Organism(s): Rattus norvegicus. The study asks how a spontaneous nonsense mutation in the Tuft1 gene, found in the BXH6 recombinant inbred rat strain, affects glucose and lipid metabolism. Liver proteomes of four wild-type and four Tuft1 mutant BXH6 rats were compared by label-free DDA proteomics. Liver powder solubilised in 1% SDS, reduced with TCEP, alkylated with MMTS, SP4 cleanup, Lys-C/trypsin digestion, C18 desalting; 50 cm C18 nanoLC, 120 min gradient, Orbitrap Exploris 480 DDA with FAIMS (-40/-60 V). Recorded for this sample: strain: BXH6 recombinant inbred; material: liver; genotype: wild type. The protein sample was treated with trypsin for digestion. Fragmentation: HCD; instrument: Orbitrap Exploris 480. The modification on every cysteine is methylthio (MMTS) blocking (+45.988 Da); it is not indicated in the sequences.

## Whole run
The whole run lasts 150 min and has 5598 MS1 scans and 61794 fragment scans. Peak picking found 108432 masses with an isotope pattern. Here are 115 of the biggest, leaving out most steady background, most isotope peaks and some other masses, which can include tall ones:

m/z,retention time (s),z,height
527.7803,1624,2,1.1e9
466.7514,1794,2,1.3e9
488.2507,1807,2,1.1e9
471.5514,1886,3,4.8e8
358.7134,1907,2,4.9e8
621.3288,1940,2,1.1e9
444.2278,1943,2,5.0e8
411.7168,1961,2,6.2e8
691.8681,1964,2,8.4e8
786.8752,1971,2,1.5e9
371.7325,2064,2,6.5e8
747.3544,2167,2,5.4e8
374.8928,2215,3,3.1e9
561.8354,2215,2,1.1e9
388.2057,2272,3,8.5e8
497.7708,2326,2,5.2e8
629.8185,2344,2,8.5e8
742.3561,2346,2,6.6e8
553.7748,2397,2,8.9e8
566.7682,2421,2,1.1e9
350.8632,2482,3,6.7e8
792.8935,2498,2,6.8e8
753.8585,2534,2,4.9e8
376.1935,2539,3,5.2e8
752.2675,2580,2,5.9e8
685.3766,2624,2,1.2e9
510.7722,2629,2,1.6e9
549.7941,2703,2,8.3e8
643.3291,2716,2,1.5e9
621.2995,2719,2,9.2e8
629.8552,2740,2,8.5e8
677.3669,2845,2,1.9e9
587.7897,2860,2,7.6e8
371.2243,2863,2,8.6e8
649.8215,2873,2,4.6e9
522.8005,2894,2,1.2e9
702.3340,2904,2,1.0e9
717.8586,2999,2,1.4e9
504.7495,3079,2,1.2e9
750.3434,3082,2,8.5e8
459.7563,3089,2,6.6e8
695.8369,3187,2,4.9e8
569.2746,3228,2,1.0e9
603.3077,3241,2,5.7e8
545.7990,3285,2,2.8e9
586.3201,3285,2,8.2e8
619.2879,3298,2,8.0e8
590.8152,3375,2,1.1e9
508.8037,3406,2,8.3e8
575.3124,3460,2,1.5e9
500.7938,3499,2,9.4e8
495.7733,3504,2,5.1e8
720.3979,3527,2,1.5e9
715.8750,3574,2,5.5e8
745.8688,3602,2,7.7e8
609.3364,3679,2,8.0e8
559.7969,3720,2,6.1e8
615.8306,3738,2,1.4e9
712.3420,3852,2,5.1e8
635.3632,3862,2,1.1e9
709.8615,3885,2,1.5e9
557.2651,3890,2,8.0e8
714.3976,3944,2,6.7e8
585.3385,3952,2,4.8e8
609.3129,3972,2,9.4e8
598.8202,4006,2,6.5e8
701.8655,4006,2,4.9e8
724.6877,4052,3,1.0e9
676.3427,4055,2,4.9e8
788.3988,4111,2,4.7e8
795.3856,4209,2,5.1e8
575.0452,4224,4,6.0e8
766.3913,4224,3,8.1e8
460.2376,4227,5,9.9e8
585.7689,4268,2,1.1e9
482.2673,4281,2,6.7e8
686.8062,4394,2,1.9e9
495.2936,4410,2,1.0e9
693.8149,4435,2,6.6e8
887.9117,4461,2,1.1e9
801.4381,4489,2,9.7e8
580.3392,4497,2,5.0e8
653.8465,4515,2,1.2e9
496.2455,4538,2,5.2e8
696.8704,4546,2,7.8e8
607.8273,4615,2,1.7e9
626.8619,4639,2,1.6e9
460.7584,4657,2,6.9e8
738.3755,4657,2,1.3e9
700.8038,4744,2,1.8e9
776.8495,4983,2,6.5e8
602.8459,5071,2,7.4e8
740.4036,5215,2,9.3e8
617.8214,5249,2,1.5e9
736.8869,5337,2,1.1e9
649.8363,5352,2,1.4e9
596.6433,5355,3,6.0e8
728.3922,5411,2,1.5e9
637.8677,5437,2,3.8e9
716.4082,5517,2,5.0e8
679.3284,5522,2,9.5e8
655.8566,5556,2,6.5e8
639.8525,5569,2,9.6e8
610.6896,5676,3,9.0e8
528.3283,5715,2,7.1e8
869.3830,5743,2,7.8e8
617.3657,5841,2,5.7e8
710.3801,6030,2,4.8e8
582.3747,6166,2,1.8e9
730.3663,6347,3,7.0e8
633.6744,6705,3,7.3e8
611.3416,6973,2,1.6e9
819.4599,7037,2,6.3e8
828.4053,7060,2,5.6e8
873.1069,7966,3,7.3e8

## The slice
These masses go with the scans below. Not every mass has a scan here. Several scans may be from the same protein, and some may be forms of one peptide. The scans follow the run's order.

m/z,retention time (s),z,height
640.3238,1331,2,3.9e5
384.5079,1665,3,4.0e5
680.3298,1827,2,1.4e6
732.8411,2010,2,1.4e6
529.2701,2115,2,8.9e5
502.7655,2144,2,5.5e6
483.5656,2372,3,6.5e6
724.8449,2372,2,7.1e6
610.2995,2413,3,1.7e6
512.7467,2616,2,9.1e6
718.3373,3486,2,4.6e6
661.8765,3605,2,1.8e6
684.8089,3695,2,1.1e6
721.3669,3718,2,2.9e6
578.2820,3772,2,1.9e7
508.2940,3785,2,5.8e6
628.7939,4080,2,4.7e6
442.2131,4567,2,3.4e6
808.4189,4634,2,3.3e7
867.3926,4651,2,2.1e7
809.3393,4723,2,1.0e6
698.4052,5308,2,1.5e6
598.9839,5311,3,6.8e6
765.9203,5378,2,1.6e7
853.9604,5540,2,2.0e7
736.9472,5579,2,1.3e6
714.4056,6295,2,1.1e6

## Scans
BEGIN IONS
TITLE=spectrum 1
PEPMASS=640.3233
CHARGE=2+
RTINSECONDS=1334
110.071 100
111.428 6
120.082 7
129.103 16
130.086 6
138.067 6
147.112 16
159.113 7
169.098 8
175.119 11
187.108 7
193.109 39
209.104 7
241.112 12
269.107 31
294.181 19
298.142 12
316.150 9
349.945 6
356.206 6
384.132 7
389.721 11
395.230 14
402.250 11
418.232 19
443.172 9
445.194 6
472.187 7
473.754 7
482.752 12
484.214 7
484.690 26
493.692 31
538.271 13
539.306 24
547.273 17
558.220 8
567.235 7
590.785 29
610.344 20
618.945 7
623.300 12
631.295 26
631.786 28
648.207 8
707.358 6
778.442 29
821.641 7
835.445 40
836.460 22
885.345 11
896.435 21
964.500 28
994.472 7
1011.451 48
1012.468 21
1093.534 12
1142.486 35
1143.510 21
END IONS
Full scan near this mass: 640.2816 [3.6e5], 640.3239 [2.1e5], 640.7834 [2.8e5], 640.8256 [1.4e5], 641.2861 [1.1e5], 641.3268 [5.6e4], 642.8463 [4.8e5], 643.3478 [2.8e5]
Annotated peaks:
175.12  y1
402.25  y4
539.31  y5
610.34  y6
778.44  y8
389.72  y8(2+)
835.45  y9
418.23  y9(2+)
964.50  y10
482.75  y10(2+)
1093.53  y11
547.27  y11(2+)
590.79  y12(2+)
187.11  b2
316.15  b3
445.19  b4
473.75  y10-H2O(2+)
538.27  y11-H2O(2+)
169.10  b2-H2O
298.14  b3-H2O
159.11  a2
209.10  AH internal
110.07  immonium H
Assignment: VSEEGPAAHAGVR 99%
Protein: Scribble planar cell polarity protein (Scrib, A0ABK0LKA1)

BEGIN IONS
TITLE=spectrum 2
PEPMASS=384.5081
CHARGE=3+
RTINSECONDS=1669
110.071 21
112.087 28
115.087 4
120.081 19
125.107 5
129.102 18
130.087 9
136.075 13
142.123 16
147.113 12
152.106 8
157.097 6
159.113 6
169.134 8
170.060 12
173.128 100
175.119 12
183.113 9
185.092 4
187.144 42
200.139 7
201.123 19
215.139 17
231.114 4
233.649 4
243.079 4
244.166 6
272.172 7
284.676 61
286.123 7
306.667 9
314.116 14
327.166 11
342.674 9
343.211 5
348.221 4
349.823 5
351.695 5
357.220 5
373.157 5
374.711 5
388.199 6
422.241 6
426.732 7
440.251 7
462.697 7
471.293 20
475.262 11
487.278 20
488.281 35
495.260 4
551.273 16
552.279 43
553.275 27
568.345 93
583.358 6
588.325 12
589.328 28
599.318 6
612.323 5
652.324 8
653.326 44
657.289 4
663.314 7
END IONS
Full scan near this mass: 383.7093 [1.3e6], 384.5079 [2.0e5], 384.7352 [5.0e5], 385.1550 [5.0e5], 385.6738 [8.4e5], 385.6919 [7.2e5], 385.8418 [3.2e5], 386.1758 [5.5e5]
Annotated peaks:
175.12  y1
475.26  y4
612.32  y5
306.67  y5(2+)
388.20  y6(2+)
462.70  y7(2+)
200.14  a2
110.07  immonium H
112.09  immonium R-NH3
136.08  immonium Y
Assignment: NLCYHAQTR 90%
Protein: E3 ubiquitin-protein ligase HUWE1 (Huwe1, P51593)

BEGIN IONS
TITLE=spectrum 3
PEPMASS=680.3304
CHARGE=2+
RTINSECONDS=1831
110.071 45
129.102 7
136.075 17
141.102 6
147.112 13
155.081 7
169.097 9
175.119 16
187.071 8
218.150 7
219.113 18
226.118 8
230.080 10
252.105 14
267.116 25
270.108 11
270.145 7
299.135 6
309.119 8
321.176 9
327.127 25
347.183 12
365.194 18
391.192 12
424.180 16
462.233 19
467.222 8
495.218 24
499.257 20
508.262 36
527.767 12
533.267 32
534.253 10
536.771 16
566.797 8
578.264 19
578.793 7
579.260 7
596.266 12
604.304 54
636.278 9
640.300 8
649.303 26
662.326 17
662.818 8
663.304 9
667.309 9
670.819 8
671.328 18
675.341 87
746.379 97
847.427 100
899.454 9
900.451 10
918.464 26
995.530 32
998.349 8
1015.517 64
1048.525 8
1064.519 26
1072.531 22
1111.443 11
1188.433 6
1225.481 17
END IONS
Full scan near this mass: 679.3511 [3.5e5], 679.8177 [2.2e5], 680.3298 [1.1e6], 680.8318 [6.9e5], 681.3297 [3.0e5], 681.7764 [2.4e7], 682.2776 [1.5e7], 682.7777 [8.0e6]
Annotated peaks:
175.12  y1
391.19  y3
462.23  y4
533.27  y5
604.30  y6
675.34  y7
746.38  y8
847.43  y9
918.46  y10
1015.52  y11
508.26  y11(2+)
1072.53  y12
536.77  y12(2+)
187.07  b2
900.45  y10-H2O
499.26  y11-H2O(2+)
527.77  y12-H2O(2+)
270.11  b3-H2O
327.13  b4-H2O
424.18  b5-H2O
495.22  b6-H2O
596.27  b7-H2O
667.31  b8-H2O
671.33  prec-H2O(2+)
141.10  PA-CO internal
155.08  GP internal
169.10  PA internal
226.12  GPA internal
270.15  PAT internal
Assignment: EGTGPATAAAAASER 99%
Protein: Protein mono-ADP-ribosyltransferase PARP12 (Parp12, A6IET7)

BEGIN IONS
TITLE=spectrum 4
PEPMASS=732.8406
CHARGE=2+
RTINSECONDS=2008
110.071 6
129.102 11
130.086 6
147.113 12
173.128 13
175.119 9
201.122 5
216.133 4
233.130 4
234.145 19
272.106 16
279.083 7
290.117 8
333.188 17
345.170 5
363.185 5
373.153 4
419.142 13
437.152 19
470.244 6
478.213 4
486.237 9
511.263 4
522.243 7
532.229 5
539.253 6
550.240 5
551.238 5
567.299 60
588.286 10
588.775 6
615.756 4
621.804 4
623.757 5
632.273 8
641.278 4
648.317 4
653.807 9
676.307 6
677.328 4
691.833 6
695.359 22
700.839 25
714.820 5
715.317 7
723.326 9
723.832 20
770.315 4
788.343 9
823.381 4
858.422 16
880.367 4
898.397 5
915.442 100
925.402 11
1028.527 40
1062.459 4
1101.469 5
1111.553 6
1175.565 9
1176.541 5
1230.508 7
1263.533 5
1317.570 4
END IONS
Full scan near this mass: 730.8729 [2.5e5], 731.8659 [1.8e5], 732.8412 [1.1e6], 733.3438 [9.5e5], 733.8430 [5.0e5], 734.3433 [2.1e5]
Annotated peaks:
175.12  y1
333.19  y3
470.24  y4
567.30  y5
695.36  y6
858.42  y7
915.44  y8
1028.53  y9
1175.57  y10
588.29  y10(2+)
653.81  y11(2+)
290.12  b3
437.15  b4
550.24  b5
770.32  b7
621.80  y11-CH4SO(2+)
272.11  b3-H2O
373.15  b4-CH4SO
419.14  b4-H2O
486.24  b5-CH4SO
532.23  b5-H2O
880.37  b8-H2O
522.24  a5
700.84  prec-CH4SO(2+)
723.83  prec-H2O(2+)
279.08  MM(+15.99) internal
110.07  immonium H
Assignment: GTMM(+15.99)IGYQPHGTR 99%
Protein: Cysteine sulfinic acid decarboxylase (Csad, Q64611)

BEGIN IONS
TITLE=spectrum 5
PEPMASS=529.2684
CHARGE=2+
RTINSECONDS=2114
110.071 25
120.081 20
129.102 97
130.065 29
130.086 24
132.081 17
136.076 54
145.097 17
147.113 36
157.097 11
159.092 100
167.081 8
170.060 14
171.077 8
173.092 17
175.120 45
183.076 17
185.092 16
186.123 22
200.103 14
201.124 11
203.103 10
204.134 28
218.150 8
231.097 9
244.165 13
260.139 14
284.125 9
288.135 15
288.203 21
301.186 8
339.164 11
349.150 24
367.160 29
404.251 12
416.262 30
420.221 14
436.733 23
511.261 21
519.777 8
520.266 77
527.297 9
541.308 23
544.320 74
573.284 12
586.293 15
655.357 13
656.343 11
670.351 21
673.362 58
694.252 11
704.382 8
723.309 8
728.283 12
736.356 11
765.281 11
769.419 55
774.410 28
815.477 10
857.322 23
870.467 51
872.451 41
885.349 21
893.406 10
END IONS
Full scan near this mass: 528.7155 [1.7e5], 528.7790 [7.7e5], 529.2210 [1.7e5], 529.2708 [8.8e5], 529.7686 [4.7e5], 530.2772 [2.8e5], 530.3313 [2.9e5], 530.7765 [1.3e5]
Annotated peaks:
147.11  y1
404.25  y3
260.14  y4(2+)
656.34  y5
129.10  y1-H2O
130.09  y1-NH3
893.41  b8-H2O
520.27  prec-H2O(2+)
110.07  immonium H
Assignment: KESGHDKEK 50%
Protein: THO complex subunit 2 (Thoc2l, F1LZ00), if the peptide is right

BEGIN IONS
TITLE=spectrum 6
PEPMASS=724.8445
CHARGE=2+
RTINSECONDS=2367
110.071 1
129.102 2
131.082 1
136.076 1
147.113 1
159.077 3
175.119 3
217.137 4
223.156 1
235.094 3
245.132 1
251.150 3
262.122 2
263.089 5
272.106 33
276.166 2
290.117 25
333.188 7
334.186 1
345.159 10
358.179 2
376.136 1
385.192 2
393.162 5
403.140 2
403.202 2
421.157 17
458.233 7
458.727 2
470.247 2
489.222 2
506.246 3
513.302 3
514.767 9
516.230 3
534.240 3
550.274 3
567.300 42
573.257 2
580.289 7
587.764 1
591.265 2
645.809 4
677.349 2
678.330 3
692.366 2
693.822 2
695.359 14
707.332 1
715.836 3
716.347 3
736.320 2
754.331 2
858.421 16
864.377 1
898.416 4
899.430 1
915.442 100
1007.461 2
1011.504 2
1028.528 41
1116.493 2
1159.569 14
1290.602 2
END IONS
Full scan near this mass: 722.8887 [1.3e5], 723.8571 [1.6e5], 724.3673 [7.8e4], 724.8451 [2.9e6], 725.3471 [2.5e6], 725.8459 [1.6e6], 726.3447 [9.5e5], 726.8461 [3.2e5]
Against scan 4, this peptide measures about 15.99 Da lighter. Shared peaks include scan 4's y1, y3, y4, y5, y6, y7, y8 and y9. Moved by the same mass, divided by the ion's charge: that scan's b4 to 421.16, b5 to 534.24, b7 to 754.33, y10 to 1159.57, y10(2+) to 580.29.
Annotated peaks:
175.12  y1
276.17  y2
333.19  y3
470.25  y4
567.30  y5
695.36  y6
858.42  y7
915.44  y8
1028.53  y9
514.77  y9(2+)
1159.57  y10
580.29  y10(2+)
1290.60  y11
645.81  y11(2+)
159.08  b2
290.12  b3
421.16  b4
534.24  b5
591.27  b6
754.33  b7
1116.49  b10
550.27  y5-NH3
677.35  y6-H2O
678.33  y6-NH3
898.42  y8-NH3
1011.50  y9-NH3
272.11  b3-H2O
516.23  b5-H2O
573.26  b6-H2O
736.32  b7-H2O
864.38  b8-H2O
131.08  a2
262.12  a3
393.16  a4
506.25  a5
715.84  prec-H2O(2+)
217.14  MI-CO internal
235.09  MM-CO internal
245.13  MI internal
263.09  MM internal
110.07  immonium H
136.08  immonium Y
Assignment: GTMMIGYQPHGTR 99%
Protein: Cysteine sulfinic acid decarboxylase (Csad, Q64611)

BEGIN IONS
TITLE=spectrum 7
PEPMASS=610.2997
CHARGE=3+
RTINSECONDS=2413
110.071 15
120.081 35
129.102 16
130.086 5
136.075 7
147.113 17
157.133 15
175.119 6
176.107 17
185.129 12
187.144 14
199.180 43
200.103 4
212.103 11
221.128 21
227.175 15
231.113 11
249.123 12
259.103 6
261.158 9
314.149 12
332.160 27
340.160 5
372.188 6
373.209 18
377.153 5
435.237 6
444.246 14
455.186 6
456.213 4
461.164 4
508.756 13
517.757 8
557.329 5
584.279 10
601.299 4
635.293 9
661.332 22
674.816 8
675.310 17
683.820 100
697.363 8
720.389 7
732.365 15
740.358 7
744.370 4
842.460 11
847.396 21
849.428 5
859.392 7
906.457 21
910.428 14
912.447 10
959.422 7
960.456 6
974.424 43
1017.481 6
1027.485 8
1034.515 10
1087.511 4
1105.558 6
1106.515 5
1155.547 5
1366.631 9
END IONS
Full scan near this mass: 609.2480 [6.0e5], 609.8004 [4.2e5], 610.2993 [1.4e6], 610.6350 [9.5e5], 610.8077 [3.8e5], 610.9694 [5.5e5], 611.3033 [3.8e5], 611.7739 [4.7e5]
Annotated peaks:
147.11  y1
261.16  y2
584.28  y5
697.36  y6
912.45  y8
1027.49  y9
1155.55  y10
635.29  y11(2+)
1366.63  y12
683.82  y12(2+)
740.36  y13(2+)
249.12  b2
129.10  y1-H2O
130.09  y1-NH3
372.19  y3-H2O
674.82  y12-H2O(2+)
675.31  y12-NH3(2+)
231.11  b2-H2O
332.16  b3-H2O
221.13  a2
212.10  PN internal
340.16  PNQ internal
455.19  PNQD internal
110.07  immonium H
120.08  immonium F
Assignment: FTTIPNQDSQLGHENK 99%
Protein: DEP domain-containing protein 7 (Depdc7, Q4QR86)

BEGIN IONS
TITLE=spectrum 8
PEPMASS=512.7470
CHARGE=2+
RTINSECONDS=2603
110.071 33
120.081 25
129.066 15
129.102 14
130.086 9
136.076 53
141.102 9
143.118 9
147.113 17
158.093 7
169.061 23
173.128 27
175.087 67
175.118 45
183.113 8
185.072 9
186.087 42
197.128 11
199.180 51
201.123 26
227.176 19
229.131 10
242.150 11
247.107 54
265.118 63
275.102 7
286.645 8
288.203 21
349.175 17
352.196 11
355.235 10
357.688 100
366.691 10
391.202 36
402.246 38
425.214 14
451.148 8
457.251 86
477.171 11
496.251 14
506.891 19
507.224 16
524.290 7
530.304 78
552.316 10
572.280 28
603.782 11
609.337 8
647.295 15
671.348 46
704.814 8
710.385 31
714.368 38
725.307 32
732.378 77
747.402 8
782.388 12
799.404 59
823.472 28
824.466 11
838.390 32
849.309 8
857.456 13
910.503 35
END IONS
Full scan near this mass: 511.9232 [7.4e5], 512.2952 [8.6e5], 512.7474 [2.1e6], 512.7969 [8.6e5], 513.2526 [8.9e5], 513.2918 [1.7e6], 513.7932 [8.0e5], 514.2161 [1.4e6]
Annotated peaks:
175.12  y1
288.20  y2
402.25  y3
530.30  y4
391.20  y6(2+)
158.09  y1-NH3
110.07  immonium H
Assignment: QDNHQNLR 80%
Protein: Cyclin O (Ccno, A0ABK0LW06), if the peptide is right

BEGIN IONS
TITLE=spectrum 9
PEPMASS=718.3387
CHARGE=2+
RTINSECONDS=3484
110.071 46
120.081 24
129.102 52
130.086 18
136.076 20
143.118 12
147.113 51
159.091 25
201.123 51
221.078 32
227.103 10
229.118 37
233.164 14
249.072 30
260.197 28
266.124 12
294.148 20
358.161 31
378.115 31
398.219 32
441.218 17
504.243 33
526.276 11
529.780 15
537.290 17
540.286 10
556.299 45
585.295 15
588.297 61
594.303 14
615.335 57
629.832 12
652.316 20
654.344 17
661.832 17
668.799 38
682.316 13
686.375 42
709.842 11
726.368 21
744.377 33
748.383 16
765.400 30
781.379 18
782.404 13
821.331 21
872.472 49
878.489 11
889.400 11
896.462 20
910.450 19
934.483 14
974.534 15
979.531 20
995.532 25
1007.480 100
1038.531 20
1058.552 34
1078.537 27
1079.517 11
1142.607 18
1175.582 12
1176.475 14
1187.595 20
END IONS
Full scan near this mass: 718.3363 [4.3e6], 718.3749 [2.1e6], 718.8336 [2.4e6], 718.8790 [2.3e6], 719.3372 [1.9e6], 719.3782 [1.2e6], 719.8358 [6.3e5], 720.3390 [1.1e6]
Annotated peaks:
147.11  y1
260.20  y2
615.34  y5
744.38  y6
872.47  y7
1058.55  y8
529.78  y8(2+)
1187.60  y9
594.30  y9(2+)
668.80  y10(2+)
249.07  b2
378.12  b3
821.33  b6
1176.48  b9
129.10  y1-H2O
130.09  y1-NH3
726.37  y6-H2O
585.30  y9-H2O(2+)
221.08  a2
159.09  immonium W
Assignment: VCEWKEPEELK 99%
Protein: Cysteine sulfinic acid decarboxylase (Csad, Q64611)

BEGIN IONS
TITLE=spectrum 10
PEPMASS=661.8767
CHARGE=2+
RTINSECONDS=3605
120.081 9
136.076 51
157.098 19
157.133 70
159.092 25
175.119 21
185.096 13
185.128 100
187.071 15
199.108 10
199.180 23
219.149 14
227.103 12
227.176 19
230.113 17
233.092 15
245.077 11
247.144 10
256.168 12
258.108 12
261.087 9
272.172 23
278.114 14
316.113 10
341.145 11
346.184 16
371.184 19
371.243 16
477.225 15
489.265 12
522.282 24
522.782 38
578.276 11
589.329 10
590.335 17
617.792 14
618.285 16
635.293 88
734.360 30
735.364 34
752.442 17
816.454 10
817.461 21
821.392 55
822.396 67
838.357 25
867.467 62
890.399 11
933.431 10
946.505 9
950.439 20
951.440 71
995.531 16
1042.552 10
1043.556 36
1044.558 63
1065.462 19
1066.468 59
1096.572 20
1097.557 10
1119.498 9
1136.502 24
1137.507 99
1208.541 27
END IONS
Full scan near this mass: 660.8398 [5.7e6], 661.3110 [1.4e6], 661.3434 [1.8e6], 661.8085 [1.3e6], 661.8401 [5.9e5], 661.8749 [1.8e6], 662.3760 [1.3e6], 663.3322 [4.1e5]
Annotated peaks:
175.12  y1
272.17  y2
371.24  y3
752.44  y8
867.47  y9
995.53  y10
1096.57  y11
227.18  b2
489.27  y10-H2O(2+)
199.18  a2
Assignment: LLTQDGGPAVVPR 90%
Protein: Iron-sulfur cluster assembly factor IBA57, mitochondrial (Iba57, D4ADG2)

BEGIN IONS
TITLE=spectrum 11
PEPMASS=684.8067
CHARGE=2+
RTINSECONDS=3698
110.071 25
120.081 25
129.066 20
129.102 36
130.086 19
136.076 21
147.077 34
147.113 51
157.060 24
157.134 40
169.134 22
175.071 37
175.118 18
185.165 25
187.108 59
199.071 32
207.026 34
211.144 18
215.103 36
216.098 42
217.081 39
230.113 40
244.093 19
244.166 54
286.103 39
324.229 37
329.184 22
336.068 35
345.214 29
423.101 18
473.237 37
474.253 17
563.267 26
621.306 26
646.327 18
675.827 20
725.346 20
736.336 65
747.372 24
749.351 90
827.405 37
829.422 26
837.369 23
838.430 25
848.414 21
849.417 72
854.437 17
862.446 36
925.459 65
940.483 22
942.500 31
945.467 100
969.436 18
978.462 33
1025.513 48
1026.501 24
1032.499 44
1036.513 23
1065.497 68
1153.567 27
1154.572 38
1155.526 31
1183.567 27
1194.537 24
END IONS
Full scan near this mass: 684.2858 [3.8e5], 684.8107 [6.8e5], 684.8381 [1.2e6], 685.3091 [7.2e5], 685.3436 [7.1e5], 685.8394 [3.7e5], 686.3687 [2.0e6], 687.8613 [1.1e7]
Annotated peaks:
147.11  y1
244.17  y2
345.21  y3
474.25  y4
736.34  y6
849.42  y7
978.46  y8
1065.50  y9
1194.54  y10
175.07  b2
129.10  y1-H2O
130.09  y1-NH3
157.06  b2-H2O
286.10  b3-H2O
147.08  a2
Assignment: SSESELCIETPK 99%
Protein: E3 ubiquitin-protein ligase HUWE1 (Huwe1, P51593)

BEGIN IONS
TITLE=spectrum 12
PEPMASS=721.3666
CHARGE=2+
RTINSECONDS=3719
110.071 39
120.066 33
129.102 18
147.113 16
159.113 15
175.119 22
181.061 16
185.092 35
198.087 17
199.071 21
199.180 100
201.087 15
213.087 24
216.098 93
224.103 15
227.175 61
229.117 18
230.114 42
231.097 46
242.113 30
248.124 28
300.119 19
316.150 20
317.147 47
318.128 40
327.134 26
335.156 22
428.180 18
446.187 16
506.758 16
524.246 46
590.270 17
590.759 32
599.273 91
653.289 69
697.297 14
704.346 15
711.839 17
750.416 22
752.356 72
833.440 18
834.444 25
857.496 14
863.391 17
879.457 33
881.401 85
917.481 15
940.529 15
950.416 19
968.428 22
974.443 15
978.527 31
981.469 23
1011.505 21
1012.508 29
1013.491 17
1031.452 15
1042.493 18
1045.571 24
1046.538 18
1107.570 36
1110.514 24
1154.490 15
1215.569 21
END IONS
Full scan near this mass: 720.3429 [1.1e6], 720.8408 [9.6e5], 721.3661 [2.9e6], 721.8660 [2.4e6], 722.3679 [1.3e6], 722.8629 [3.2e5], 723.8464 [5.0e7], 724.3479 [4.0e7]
Annotated peaks:
120.07  y1
248.12  y2
335.16  y3
974.44  y9
227.18  b2
750.42  b8
879.46  b9
978.53  b10
1107.57  b11
230.11  y2-H2O
231.10  y2-NH3
317.15  y3-H2O
318.13  y3-NH3
446.19  y4-H2O
199.18  a2
224.10  PSG-H2O internal
242.11  PSG internal
316.15  VES internal
524.25  PSGPGQ internal
Assignment: LLPSGPGQEVESQT 99%
Protein: Acetylserotonin O-methyltransferase-like (Asmtl, A0A8I6AKB0)

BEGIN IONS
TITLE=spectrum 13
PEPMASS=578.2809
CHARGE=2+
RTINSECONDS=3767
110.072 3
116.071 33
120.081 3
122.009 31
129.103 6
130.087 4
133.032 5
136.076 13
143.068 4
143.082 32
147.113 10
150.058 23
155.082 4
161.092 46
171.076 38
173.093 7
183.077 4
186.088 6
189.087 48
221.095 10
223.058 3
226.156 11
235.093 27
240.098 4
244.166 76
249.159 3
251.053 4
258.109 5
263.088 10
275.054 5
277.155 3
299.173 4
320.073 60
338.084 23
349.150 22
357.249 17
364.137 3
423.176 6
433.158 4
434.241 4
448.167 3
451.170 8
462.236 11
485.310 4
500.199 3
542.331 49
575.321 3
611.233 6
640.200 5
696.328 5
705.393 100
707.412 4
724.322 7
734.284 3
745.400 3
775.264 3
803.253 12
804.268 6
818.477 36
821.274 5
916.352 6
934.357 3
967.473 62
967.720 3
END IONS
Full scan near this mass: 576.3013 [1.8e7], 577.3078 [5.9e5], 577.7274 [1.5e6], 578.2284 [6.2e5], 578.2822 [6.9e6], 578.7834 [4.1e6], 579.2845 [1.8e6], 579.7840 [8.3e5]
Annotated peaks:
147.11  y1
244.17  y2
357.25  y3
485.31  y4
542.33  y5
705.39  y6
818.48  y7
967.47  y8
189.09  b2
338.08  b3
451.17  b4
129.10  y1-H2O
130.09  y1-NH3
226.16  y2-H2O
171.08  b2-H2O
320.07  b3-H2O
433.16  b4-H2O
161.09  a2
423.18  a4
186.09  GQ internal
223.06  TC-CO internal
235.09  CL-CO internal
249.16  LY-CO internal
251.05  TC internal
263.09  CL internal
277.16  LY internal
299.17  GQL internal
349.15  YGQ internal
364.14  TCL internal
462.24  LYGQ internal
136.08  immonium Y
Assignment: STCLYGQLPK 99%
Protein: Glutathione S-transferase P (Gstp1, P04906)

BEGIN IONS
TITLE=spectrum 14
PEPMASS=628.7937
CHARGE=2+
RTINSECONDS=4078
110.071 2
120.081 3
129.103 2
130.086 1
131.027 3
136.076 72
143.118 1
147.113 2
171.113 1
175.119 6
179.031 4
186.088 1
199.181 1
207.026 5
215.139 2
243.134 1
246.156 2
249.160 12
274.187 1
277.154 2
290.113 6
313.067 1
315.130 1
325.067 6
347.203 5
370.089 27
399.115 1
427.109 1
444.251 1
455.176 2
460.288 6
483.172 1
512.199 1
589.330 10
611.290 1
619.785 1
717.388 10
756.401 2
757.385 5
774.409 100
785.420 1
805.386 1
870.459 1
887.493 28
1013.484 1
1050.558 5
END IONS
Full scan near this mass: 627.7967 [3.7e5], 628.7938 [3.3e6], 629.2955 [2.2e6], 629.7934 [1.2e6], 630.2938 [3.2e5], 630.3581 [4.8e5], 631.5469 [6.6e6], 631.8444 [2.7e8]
Annotated peaks:
175.12  y1
246.16  y2
347.20  y3
460.29  y4
589.33  y5
717.39  y6
774.41  y7
887.49  y8
444.25  y8(2+)
1050.56  y9
207.03  b2
370.09  b3
483.17  b4
756.40  y7-H2O
757.39  y7-NH3
870.46  y8-NH3
179.03  a2
455.18  a4
619.79  prec-H2O(2+)
143.12  IG-CO internal
171.11  IG internal
186.09  GQ internal
215.14  LT internal
243.13  EL internal
249.16  YI-CO internal
277.15  YI internal
313.07  CY internal
315.13  GQE internal
136.08  immonium Y
Assignment: GCYIGQELTAR 99%
Protein: Iron-sulfur cluster assembly factor IBA57, mitochondrial (Iba57, D4ADG2)

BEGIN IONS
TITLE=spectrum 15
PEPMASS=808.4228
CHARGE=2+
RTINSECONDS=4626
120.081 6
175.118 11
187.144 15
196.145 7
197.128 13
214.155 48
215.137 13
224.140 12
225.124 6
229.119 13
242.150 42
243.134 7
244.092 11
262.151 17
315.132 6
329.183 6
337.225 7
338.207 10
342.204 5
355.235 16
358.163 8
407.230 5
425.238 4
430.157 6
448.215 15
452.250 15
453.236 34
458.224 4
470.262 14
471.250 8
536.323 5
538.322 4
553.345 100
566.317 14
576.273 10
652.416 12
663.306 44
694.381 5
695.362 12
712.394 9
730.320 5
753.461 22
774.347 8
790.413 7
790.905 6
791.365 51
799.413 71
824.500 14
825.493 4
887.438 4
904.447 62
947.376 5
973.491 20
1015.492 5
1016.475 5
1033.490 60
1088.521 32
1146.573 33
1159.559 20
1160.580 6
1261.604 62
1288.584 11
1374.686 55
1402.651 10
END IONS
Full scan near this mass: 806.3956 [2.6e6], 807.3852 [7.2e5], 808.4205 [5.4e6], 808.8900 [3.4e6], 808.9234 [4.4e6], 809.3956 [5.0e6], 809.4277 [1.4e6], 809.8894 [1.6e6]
Annotated peaks:
175.12  y1
262.15  y2
448.22  y4
576.27  y5
663.31  y6
791.37  y7
904.45  y8
1033.49  y9
1146.57  y10
1261.60  y11
1374.69  y12
242.15  b2
355.24  b3
470.26  b4
712.39  b6
1016.48  y9-NH3
224.14  b2-H2O
225.12  b2-NH3
337.23  b3-H2O
338.21  b3-NH3
452.25  b4-H2O
453.24  b4-NH3
566.32  b5-NH3
694.38  b6-H2O
695.36  b6-NH3
214.16  a2
799.41  prec-H2O(2+)
229.12  LD internal
243.13  LE internal
315.13  QGE internal
342.20  LLD internal
358.16  DLE internal
Assignment: QLLDLELQSQGESR 99%
Protein: Cysteine sulfinic acid decarboxylase (Csad, Q64611)
Looks chimeric with: TLNEADCATVPPAIR, 2+, precursor 808.89. Ions: b2 215.14, b3 329.18, b4 458.22, y5 553.35, y6 652.42, y7 753.46, y8 824.50, y9 973.49, y10 1088.52, y11 1159.56, y13 1402.65

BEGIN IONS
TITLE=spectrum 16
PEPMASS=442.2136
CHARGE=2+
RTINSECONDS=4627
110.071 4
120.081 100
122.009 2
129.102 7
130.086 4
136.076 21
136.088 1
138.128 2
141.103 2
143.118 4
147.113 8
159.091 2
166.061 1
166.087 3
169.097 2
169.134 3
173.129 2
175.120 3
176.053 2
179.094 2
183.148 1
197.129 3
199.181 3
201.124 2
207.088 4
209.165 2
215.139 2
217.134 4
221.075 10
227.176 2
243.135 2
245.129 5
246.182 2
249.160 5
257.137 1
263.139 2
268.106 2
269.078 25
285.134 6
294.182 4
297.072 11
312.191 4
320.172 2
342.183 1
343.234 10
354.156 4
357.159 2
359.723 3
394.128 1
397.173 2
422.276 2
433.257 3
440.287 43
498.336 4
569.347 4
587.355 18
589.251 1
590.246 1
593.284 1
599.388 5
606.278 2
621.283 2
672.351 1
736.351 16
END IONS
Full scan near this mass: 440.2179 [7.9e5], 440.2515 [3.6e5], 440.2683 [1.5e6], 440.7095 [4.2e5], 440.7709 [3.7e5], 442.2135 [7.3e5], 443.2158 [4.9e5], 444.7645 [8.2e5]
Annotated peaks:
147.11  y1
246.18  y2
343.23  y3
440.29  y4
587.36  y5
294.18  y5(2+)
736.35  y6
297.07  b2
129.10  y1-H2O
130.09  y1-NH3
422.28  y4-H2O
269.08  a2
169.13  PV-CO internal
197.13  PV internal
217.13  FP-CO internal
245.13  FP internal
342.18  FPP internal
394.13  CFP internal
120.08  immonium F
Assignment: FCFPPVK 99%
Protein: Bifunctional UDP-N-acetylglucosamine 2-epimerase/N-acetylmannosamine kinase (Gne, O35826)

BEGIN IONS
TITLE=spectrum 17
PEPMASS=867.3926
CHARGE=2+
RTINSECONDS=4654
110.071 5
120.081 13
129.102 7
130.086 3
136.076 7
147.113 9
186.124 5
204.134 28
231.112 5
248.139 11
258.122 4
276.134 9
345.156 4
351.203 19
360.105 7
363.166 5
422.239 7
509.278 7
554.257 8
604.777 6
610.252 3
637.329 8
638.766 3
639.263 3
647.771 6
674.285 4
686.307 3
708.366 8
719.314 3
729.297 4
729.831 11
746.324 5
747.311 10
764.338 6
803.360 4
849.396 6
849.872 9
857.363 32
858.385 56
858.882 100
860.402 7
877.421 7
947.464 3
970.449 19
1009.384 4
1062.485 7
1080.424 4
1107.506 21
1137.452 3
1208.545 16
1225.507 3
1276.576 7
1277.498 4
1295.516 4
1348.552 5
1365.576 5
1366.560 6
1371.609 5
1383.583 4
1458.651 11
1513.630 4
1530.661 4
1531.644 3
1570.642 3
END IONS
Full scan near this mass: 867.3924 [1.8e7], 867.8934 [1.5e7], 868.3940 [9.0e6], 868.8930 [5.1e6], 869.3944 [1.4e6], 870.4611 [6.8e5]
Annotated peaks:
147.11  y1
204.13  y2
351.20  y3
422.24  y4
637.33  y7
708.37  y8
857.36  y9
970.45  y10
1107.51  y11
554.26  y11(2+)
1208.55  y12
604.78  y12(2+)
1371.61  y13
686.31  y13(2+)
1458.65  y14
729.83  y14(2+)
803.36  y15(2+)
276.13  b2
363.17  b3
764.34  b6
877.42  b7
1225.51  b11
1383.58  b13
1530.66  b14
129.10  y1-H2O
130.09  y1-NH3
186.12  y2-H2O
258.12  b2-H2O
345.16  b3-H2O
610.25  b5-NH3
746.32  b6-H2O
747.31  b6-NH3
860.40  b7-NH3
1009.38  b8-NH3
1080.42  b9-NH3
1137.45  b10-NH3
1295.52  b12-NH3
647.77  b12-H2O(2+)
1365.58  b13-H2O
1366.56  b13-NH3
1513.63  b14-NH3
1570.64  b15-NH3
248.14  a2
858.39  prec-H2O(2+)
858.88  prec-NH3(2+)
110.07  immonium H
120.08  immonium F
136.08  immonium Y
Assignment: QFSYTHICAGASAFGK 99%
Protein: Electron transfer flavoprotein subunit alpha, mitochondrial (Etfa, P13803)

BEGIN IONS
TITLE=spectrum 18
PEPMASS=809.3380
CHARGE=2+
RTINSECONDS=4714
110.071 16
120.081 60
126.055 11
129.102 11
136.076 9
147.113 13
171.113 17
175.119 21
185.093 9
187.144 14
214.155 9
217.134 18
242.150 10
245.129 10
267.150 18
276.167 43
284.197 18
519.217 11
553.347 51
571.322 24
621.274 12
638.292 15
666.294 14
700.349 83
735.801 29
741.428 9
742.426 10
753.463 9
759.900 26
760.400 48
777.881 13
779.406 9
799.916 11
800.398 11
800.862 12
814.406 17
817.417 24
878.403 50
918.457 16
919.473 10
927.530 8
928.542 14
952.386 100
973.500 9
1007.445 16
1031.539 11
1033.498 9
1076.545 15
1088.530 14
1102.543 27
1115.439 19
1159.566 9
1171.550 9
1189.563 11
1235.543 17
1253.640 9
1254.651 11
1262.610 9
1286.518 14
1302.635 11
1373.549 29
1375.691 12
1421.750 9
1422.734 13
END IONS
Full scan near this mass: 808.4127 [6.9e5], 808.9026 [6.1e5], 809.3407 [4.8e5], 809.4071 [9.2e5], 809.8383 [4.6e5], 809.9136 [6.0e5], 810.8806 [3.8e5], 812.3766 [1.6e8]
Annotated peaks:
175.12  y1
276.17  y2
952.39  y8
1286.52  y11
1373.55  y12
735.80  y13(2+)
245.13  b2
666.29  b6
217.13  a2
638.29  a6
519.22  PSGNY internal
120.08  immonium F
136.08  immonium Y
Assignment: FPSGNYPSCLDDTR 99%
Protein: Glutathione S-transferase LANCL1 (Lancl1, Q9QX69)

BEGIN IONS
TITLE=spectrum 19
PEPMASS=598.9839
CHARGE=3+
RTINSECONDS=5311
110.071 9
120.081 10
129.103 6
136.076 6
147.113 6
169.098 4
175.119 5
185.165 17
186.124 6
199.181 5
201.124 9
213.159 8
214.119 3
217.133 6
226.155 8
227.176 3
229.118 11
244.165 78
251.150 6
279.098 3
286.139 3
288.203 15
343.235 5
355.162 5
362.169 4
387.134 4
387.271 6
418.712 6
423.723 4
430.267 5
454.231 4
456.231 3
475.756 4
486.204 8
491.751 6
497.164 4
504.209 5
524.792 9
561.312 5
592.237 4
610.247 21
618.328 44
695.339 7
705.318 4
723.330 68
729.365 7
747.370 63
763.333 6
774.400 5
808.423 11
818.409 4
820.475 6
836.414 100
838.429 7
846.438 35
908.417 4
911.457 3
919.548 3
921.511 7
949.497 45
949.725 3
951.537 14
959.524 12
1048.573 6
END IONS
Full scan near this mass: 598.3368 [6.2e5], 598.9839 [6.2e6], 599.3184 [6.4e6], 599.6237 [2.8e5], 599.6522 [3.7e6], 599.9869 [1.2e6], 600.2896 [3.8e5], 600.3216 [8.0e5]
Annotated peaks:
147.11  y1
244.17  y2
343.24  y3
430.27  y4
561.31  y5
618.33  y6
747.37  y7
846.44  y8
423.72  y8(2+)
959.52  y9
251.15  b2
610.25  b5
723.33  b6
362.17  b6(2+)
836.41  b7
418.71  b7(2+)
949.50  b8
1048.57  b9
524.79  b9(2+)
129.10  y1-H2O
226.16  y2-H2O
729.37  y7-H2O
592.24  b5-H2O
705.32  b6-H2O
818.41  b7-H2O
695.34  a6
808.42  a7
185.17  LV-CO internal
199.18  LL-CO internal
201.12  DL-CO internal
213.16  LV internal
227.18  LL internal
229.12  DL internal
286.14  VEG internal
497.16  HDED internal
110.07  immonium H
Assignment: LHDEDLLLVEGMSVPK 99%
Protein: Bifunctional UDP-N-acetylglucosamine 2-epimerase/N-acetylmannosamine kinase (Gne, O35826)

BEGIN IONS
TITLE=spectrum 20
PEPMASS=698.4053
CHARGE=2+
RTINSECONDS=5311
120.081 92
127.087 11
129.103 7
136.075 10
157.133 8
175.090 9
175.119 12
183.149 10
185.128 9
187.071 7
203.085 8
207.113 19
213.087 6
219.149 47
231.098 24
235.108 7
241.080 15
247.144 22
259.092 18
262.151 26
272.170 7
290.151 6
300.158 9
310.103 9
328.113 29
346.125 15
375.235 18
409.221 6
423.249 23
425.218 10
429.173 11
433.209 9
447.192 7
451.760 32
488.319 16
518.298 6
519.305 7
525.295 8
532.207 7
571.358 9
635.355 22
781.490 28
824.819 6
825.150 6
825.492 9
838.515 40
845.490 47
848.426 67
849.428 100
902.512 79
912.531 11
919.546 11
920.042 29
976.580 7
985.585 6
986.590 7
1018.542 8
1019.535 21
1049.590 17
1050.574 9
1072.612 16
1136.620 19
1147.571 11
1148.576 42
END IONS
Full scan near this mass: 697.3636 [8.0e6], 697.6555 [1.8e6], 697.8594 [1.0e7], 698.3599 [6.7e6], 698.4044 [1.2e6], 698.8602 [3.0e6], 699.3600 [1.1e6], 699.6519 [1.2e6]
Annotated peaks:
175.12  y1
272.17  y2
825.49  y7
912.53  y8
185.13  b2
157.13  a2
Assignment: ALADLSVNLQVPR 90%
Protein: Carbohydrate-responsive element-binding protein (Mlxipl, Q8VIP2)
Looks chimeric with: EESFGPIM(+15.99)IISR, 2+, precursor 697.86. Ions: b2 259.09, y2 262.15, b3 346.13, y3 375.24, y4 488.32, y5 635.36, y7 845.49, y8 902.51

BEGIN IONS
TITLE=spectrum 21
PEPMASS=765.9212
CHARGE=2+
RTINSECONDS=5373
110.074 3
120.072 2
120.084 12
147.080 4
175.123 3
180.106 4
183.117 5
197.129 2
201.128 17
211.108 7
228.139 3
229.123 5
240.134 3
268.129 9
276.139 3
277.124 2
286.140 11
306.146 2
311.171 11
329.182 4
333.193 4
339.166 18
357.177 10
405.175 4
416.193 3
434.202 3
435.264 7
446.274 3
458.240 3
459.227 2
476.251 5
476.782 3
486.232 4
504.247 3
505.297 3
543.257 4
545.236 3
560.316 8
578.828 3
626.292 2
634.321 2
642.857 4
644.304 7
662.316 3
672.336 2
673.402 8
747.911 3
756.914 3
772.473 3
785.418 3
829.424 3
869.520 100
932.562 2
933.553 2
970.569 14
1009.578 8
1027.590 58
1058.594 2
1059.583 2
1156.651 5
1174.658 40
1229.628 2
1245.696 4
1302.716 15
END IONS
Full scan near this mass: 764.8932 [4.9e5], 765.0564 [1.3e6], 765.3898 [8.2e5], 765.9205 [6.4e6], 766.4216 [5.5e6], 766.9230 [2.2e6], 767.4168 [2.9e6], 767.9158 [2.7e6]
Annotated peaks:
333.19  y3
446.27  y4
560.32  y5
673.40  y6
772.47  y7
869.52  y8
435.26  y8(2+)
970.57  y9
1027.59  y10
1174.66  y11
1245.70  y12
1302.72  y13
286.14  b3
357.18  b4
504.25  b5
662.32  b7
476.78  y9-H2O(2+)
1009.58  y10-H2O
505.30  y10-H2O(2+)
1156.65  y11-H2O
578.83  y11-H2O(2+)
642.86  y13-H2O(2+)
211.11  b2-H2O
268.13  b3-H2O
339.17  b4-H2O
486.23  b5-H2O
543.26  b6-H2O
644.30  b7-H2O
329.18  a4
476.25  a5
634.32  a7
756.91  prec-H2O(2+)
197.13  PV internal
306.15  FGT internal
Assignment: EVGAFGTPVINLGTR 99%
Protein: Bifunctional UDP-N-acetylglucosamine 2-epimerase/N-acetylmannosamine kinase (Gne, O35826)

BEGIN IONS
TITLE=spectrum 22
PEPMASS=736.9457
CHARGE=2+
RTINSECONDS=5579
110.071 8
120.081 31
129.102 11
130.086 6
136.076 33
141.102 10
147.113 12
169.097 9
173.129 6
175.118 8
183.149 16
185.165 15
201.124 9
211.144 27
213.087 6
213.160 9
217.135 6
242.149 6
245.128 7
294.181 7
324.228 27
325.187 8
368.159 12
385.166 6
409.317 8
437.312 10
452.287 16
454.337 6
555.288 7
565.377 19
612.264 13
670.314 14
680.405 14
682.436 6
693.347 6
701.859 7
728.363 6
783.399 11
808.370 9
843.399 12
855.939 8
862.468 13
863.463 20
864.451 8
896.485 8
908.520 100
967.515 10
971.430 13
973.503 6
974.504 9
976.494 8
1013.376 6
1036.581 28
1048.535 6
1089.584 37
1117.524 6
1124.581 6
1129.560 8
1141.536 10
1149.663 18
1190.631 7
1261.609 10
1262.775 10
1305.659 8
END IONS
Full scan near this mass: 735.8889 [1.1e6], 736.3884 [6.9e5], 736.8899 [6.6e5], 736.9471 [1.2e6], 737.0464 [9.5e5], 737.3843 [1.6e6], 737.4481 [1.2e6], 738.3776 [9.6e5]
Annotated peaks:
175.12  y1
908.52  y8
1036.58  y9
1149.66  y10
680.41  y12(2+)
211.14  b2
324.23  b3
437.31  b4
565.38  b5
183.15  a2
409.32  a4
294.18  PVP internal
452.29  PLLQ internal
Assignment: LPLLQPETPVPLR 99%
Protein: Scribble planar cell polarity protein (Scrib, A0ABK0LKA1)

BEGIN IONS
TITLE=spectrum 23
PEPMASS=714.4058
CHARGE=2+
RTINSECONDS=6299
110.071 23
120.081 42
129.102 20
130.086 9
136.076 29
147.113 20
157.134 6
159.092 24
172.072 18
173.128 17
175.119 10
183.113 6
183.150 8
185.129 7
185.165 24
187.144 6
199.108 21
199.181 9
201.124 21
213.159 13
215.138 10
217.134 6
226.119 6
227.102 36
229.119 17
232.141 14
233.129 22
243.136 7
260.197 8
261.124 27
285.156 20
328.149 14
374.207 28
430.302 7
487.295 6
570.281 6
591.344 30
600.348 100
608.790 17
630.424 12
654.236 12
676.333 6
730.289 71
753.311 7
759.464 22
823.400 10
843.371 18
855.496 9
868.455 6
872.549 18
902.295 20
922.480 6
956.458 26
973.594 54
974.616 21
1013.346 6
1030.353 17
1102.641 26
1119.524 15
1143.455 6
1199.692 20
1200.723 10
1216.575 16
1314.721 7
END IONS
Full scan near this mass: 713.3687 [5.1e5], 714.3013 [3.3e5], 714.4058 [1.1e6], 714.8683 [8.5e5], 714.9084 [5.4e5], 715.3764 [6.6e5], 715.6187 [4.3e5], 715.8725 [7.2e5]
Annotated peaks:
147.11  y1
260.20  y2
430.30  y4
630.42  y6
759.46  y7
872.55  y8
973.59  y9
1102.64  y10
1199.69  y11
600.35  y11(2+)
1314.72  y12
229.12  b2
129.10  y1-H2O
130.09  y1-NH3
591.34  y11-H2O(2+)
201.12  a2
328.15  PET internal
570.28  PETLE internal
Assignment: LDPETLESLGLIK 99%
Protein: THO complex subunit 2 (Thoc2l, F1LZ00)

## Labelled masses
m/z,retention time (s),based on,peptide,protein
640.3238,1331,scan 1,VSEEGPAAHAGVR,Scrib
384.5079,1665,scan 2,NLCYHAQTR,Huwe1
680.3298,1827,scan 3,EGTGPATAAAAASER,Parp12
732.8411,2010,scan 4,GTMM(+15.99)IGYQPHGTR,Csad
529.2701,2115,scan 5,KESGHDKEK (only a guess),"Thoc2l, if the peptide is right"
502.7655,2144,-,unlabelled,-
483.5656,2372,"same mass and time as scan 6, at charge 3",GTMMIGYQPHGTR,Csad
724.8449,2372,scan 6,GTMMIGYQPHGTR,Csad
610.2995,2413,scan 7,FTTIPNQDSQLGHENK,Depdc7
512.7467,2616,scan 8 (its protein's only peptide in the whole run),QDNHQNLR (uncertain),"Ccno, if the peptide is right (rests on one peptide)"
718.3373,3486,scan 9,VCEWKEPEELK,Csad
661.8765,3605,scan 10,LLTQDGGPAVVPR,Iba57
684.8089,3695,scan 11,SSESELCIETPK,Huwe1
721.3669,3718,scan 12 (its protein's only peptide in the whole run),LLPSGPGQEVESQT,Asmtl (rests on one peptide)
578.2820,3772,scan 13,STCLYGQLPK,Gstp1
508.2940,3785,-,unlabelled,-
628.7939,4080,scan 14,GCYIGQELTAR,Iba57
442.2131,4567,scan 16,FCFPPVK,Gne
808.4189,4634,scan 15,QLLDLELQSQGESR,Csad
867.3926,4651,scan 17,QFSYTHICAGASAFGK,Etfa
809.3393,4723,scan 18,FPSGNYPSCLDDTR,Lancl1
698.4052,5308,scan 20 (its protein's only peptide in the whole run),ALADLSVNLQVPR,Mlxipl (rests on one peptide)
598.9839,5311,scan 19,LHDEDLLLVEGMSVPK,Gne
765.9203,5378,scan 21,EVGAFGTPVINLGTR,Gne
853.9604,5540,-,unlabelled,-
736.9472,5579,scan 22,LPLLQPETPVPLR,Scrib
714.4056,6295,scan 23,LDPETLESLGLIK,Thoc2l

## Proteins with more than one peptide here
- Scans 1 and 22: 2 peptides of Scribble planar cell polarity protein (Scrib, A0ABK0LKA1). These scans cover residues 747-759 and 830-842 of its 1663 residues.
- Scans 2 and 11: 2 peptides of E3 ubiquitin-protein ligase HUWE1 (Huwe1, P51593). These scans cover residues 3288-3296 and 3310-3321 of its 4454 residues.
- Scans 4, 6, 9 and 15: 3 peptides of Cysteine sulfinic acid decarboxylase (Csad, Q64611). These scans cover residues 43-67 and 449-461 of its 493 residues.
- Scans 10 and 14: 2 peptides of Iron-sulfur cluster assembly factor IBA57, mitochondrial (Iba57, D4ADG2). These scans cover residues 199-211 and 259-269 of its 358 residues.
- Scans 16, 19 and 21: 3 peptides of Bifunctional UDP-N-acetylglucosamine 2-epimerase/N-acetylmannosamine kinase (Gne, O35826). These scans cover residues 307-321, 387-393 and 603-618 of its 722 residues.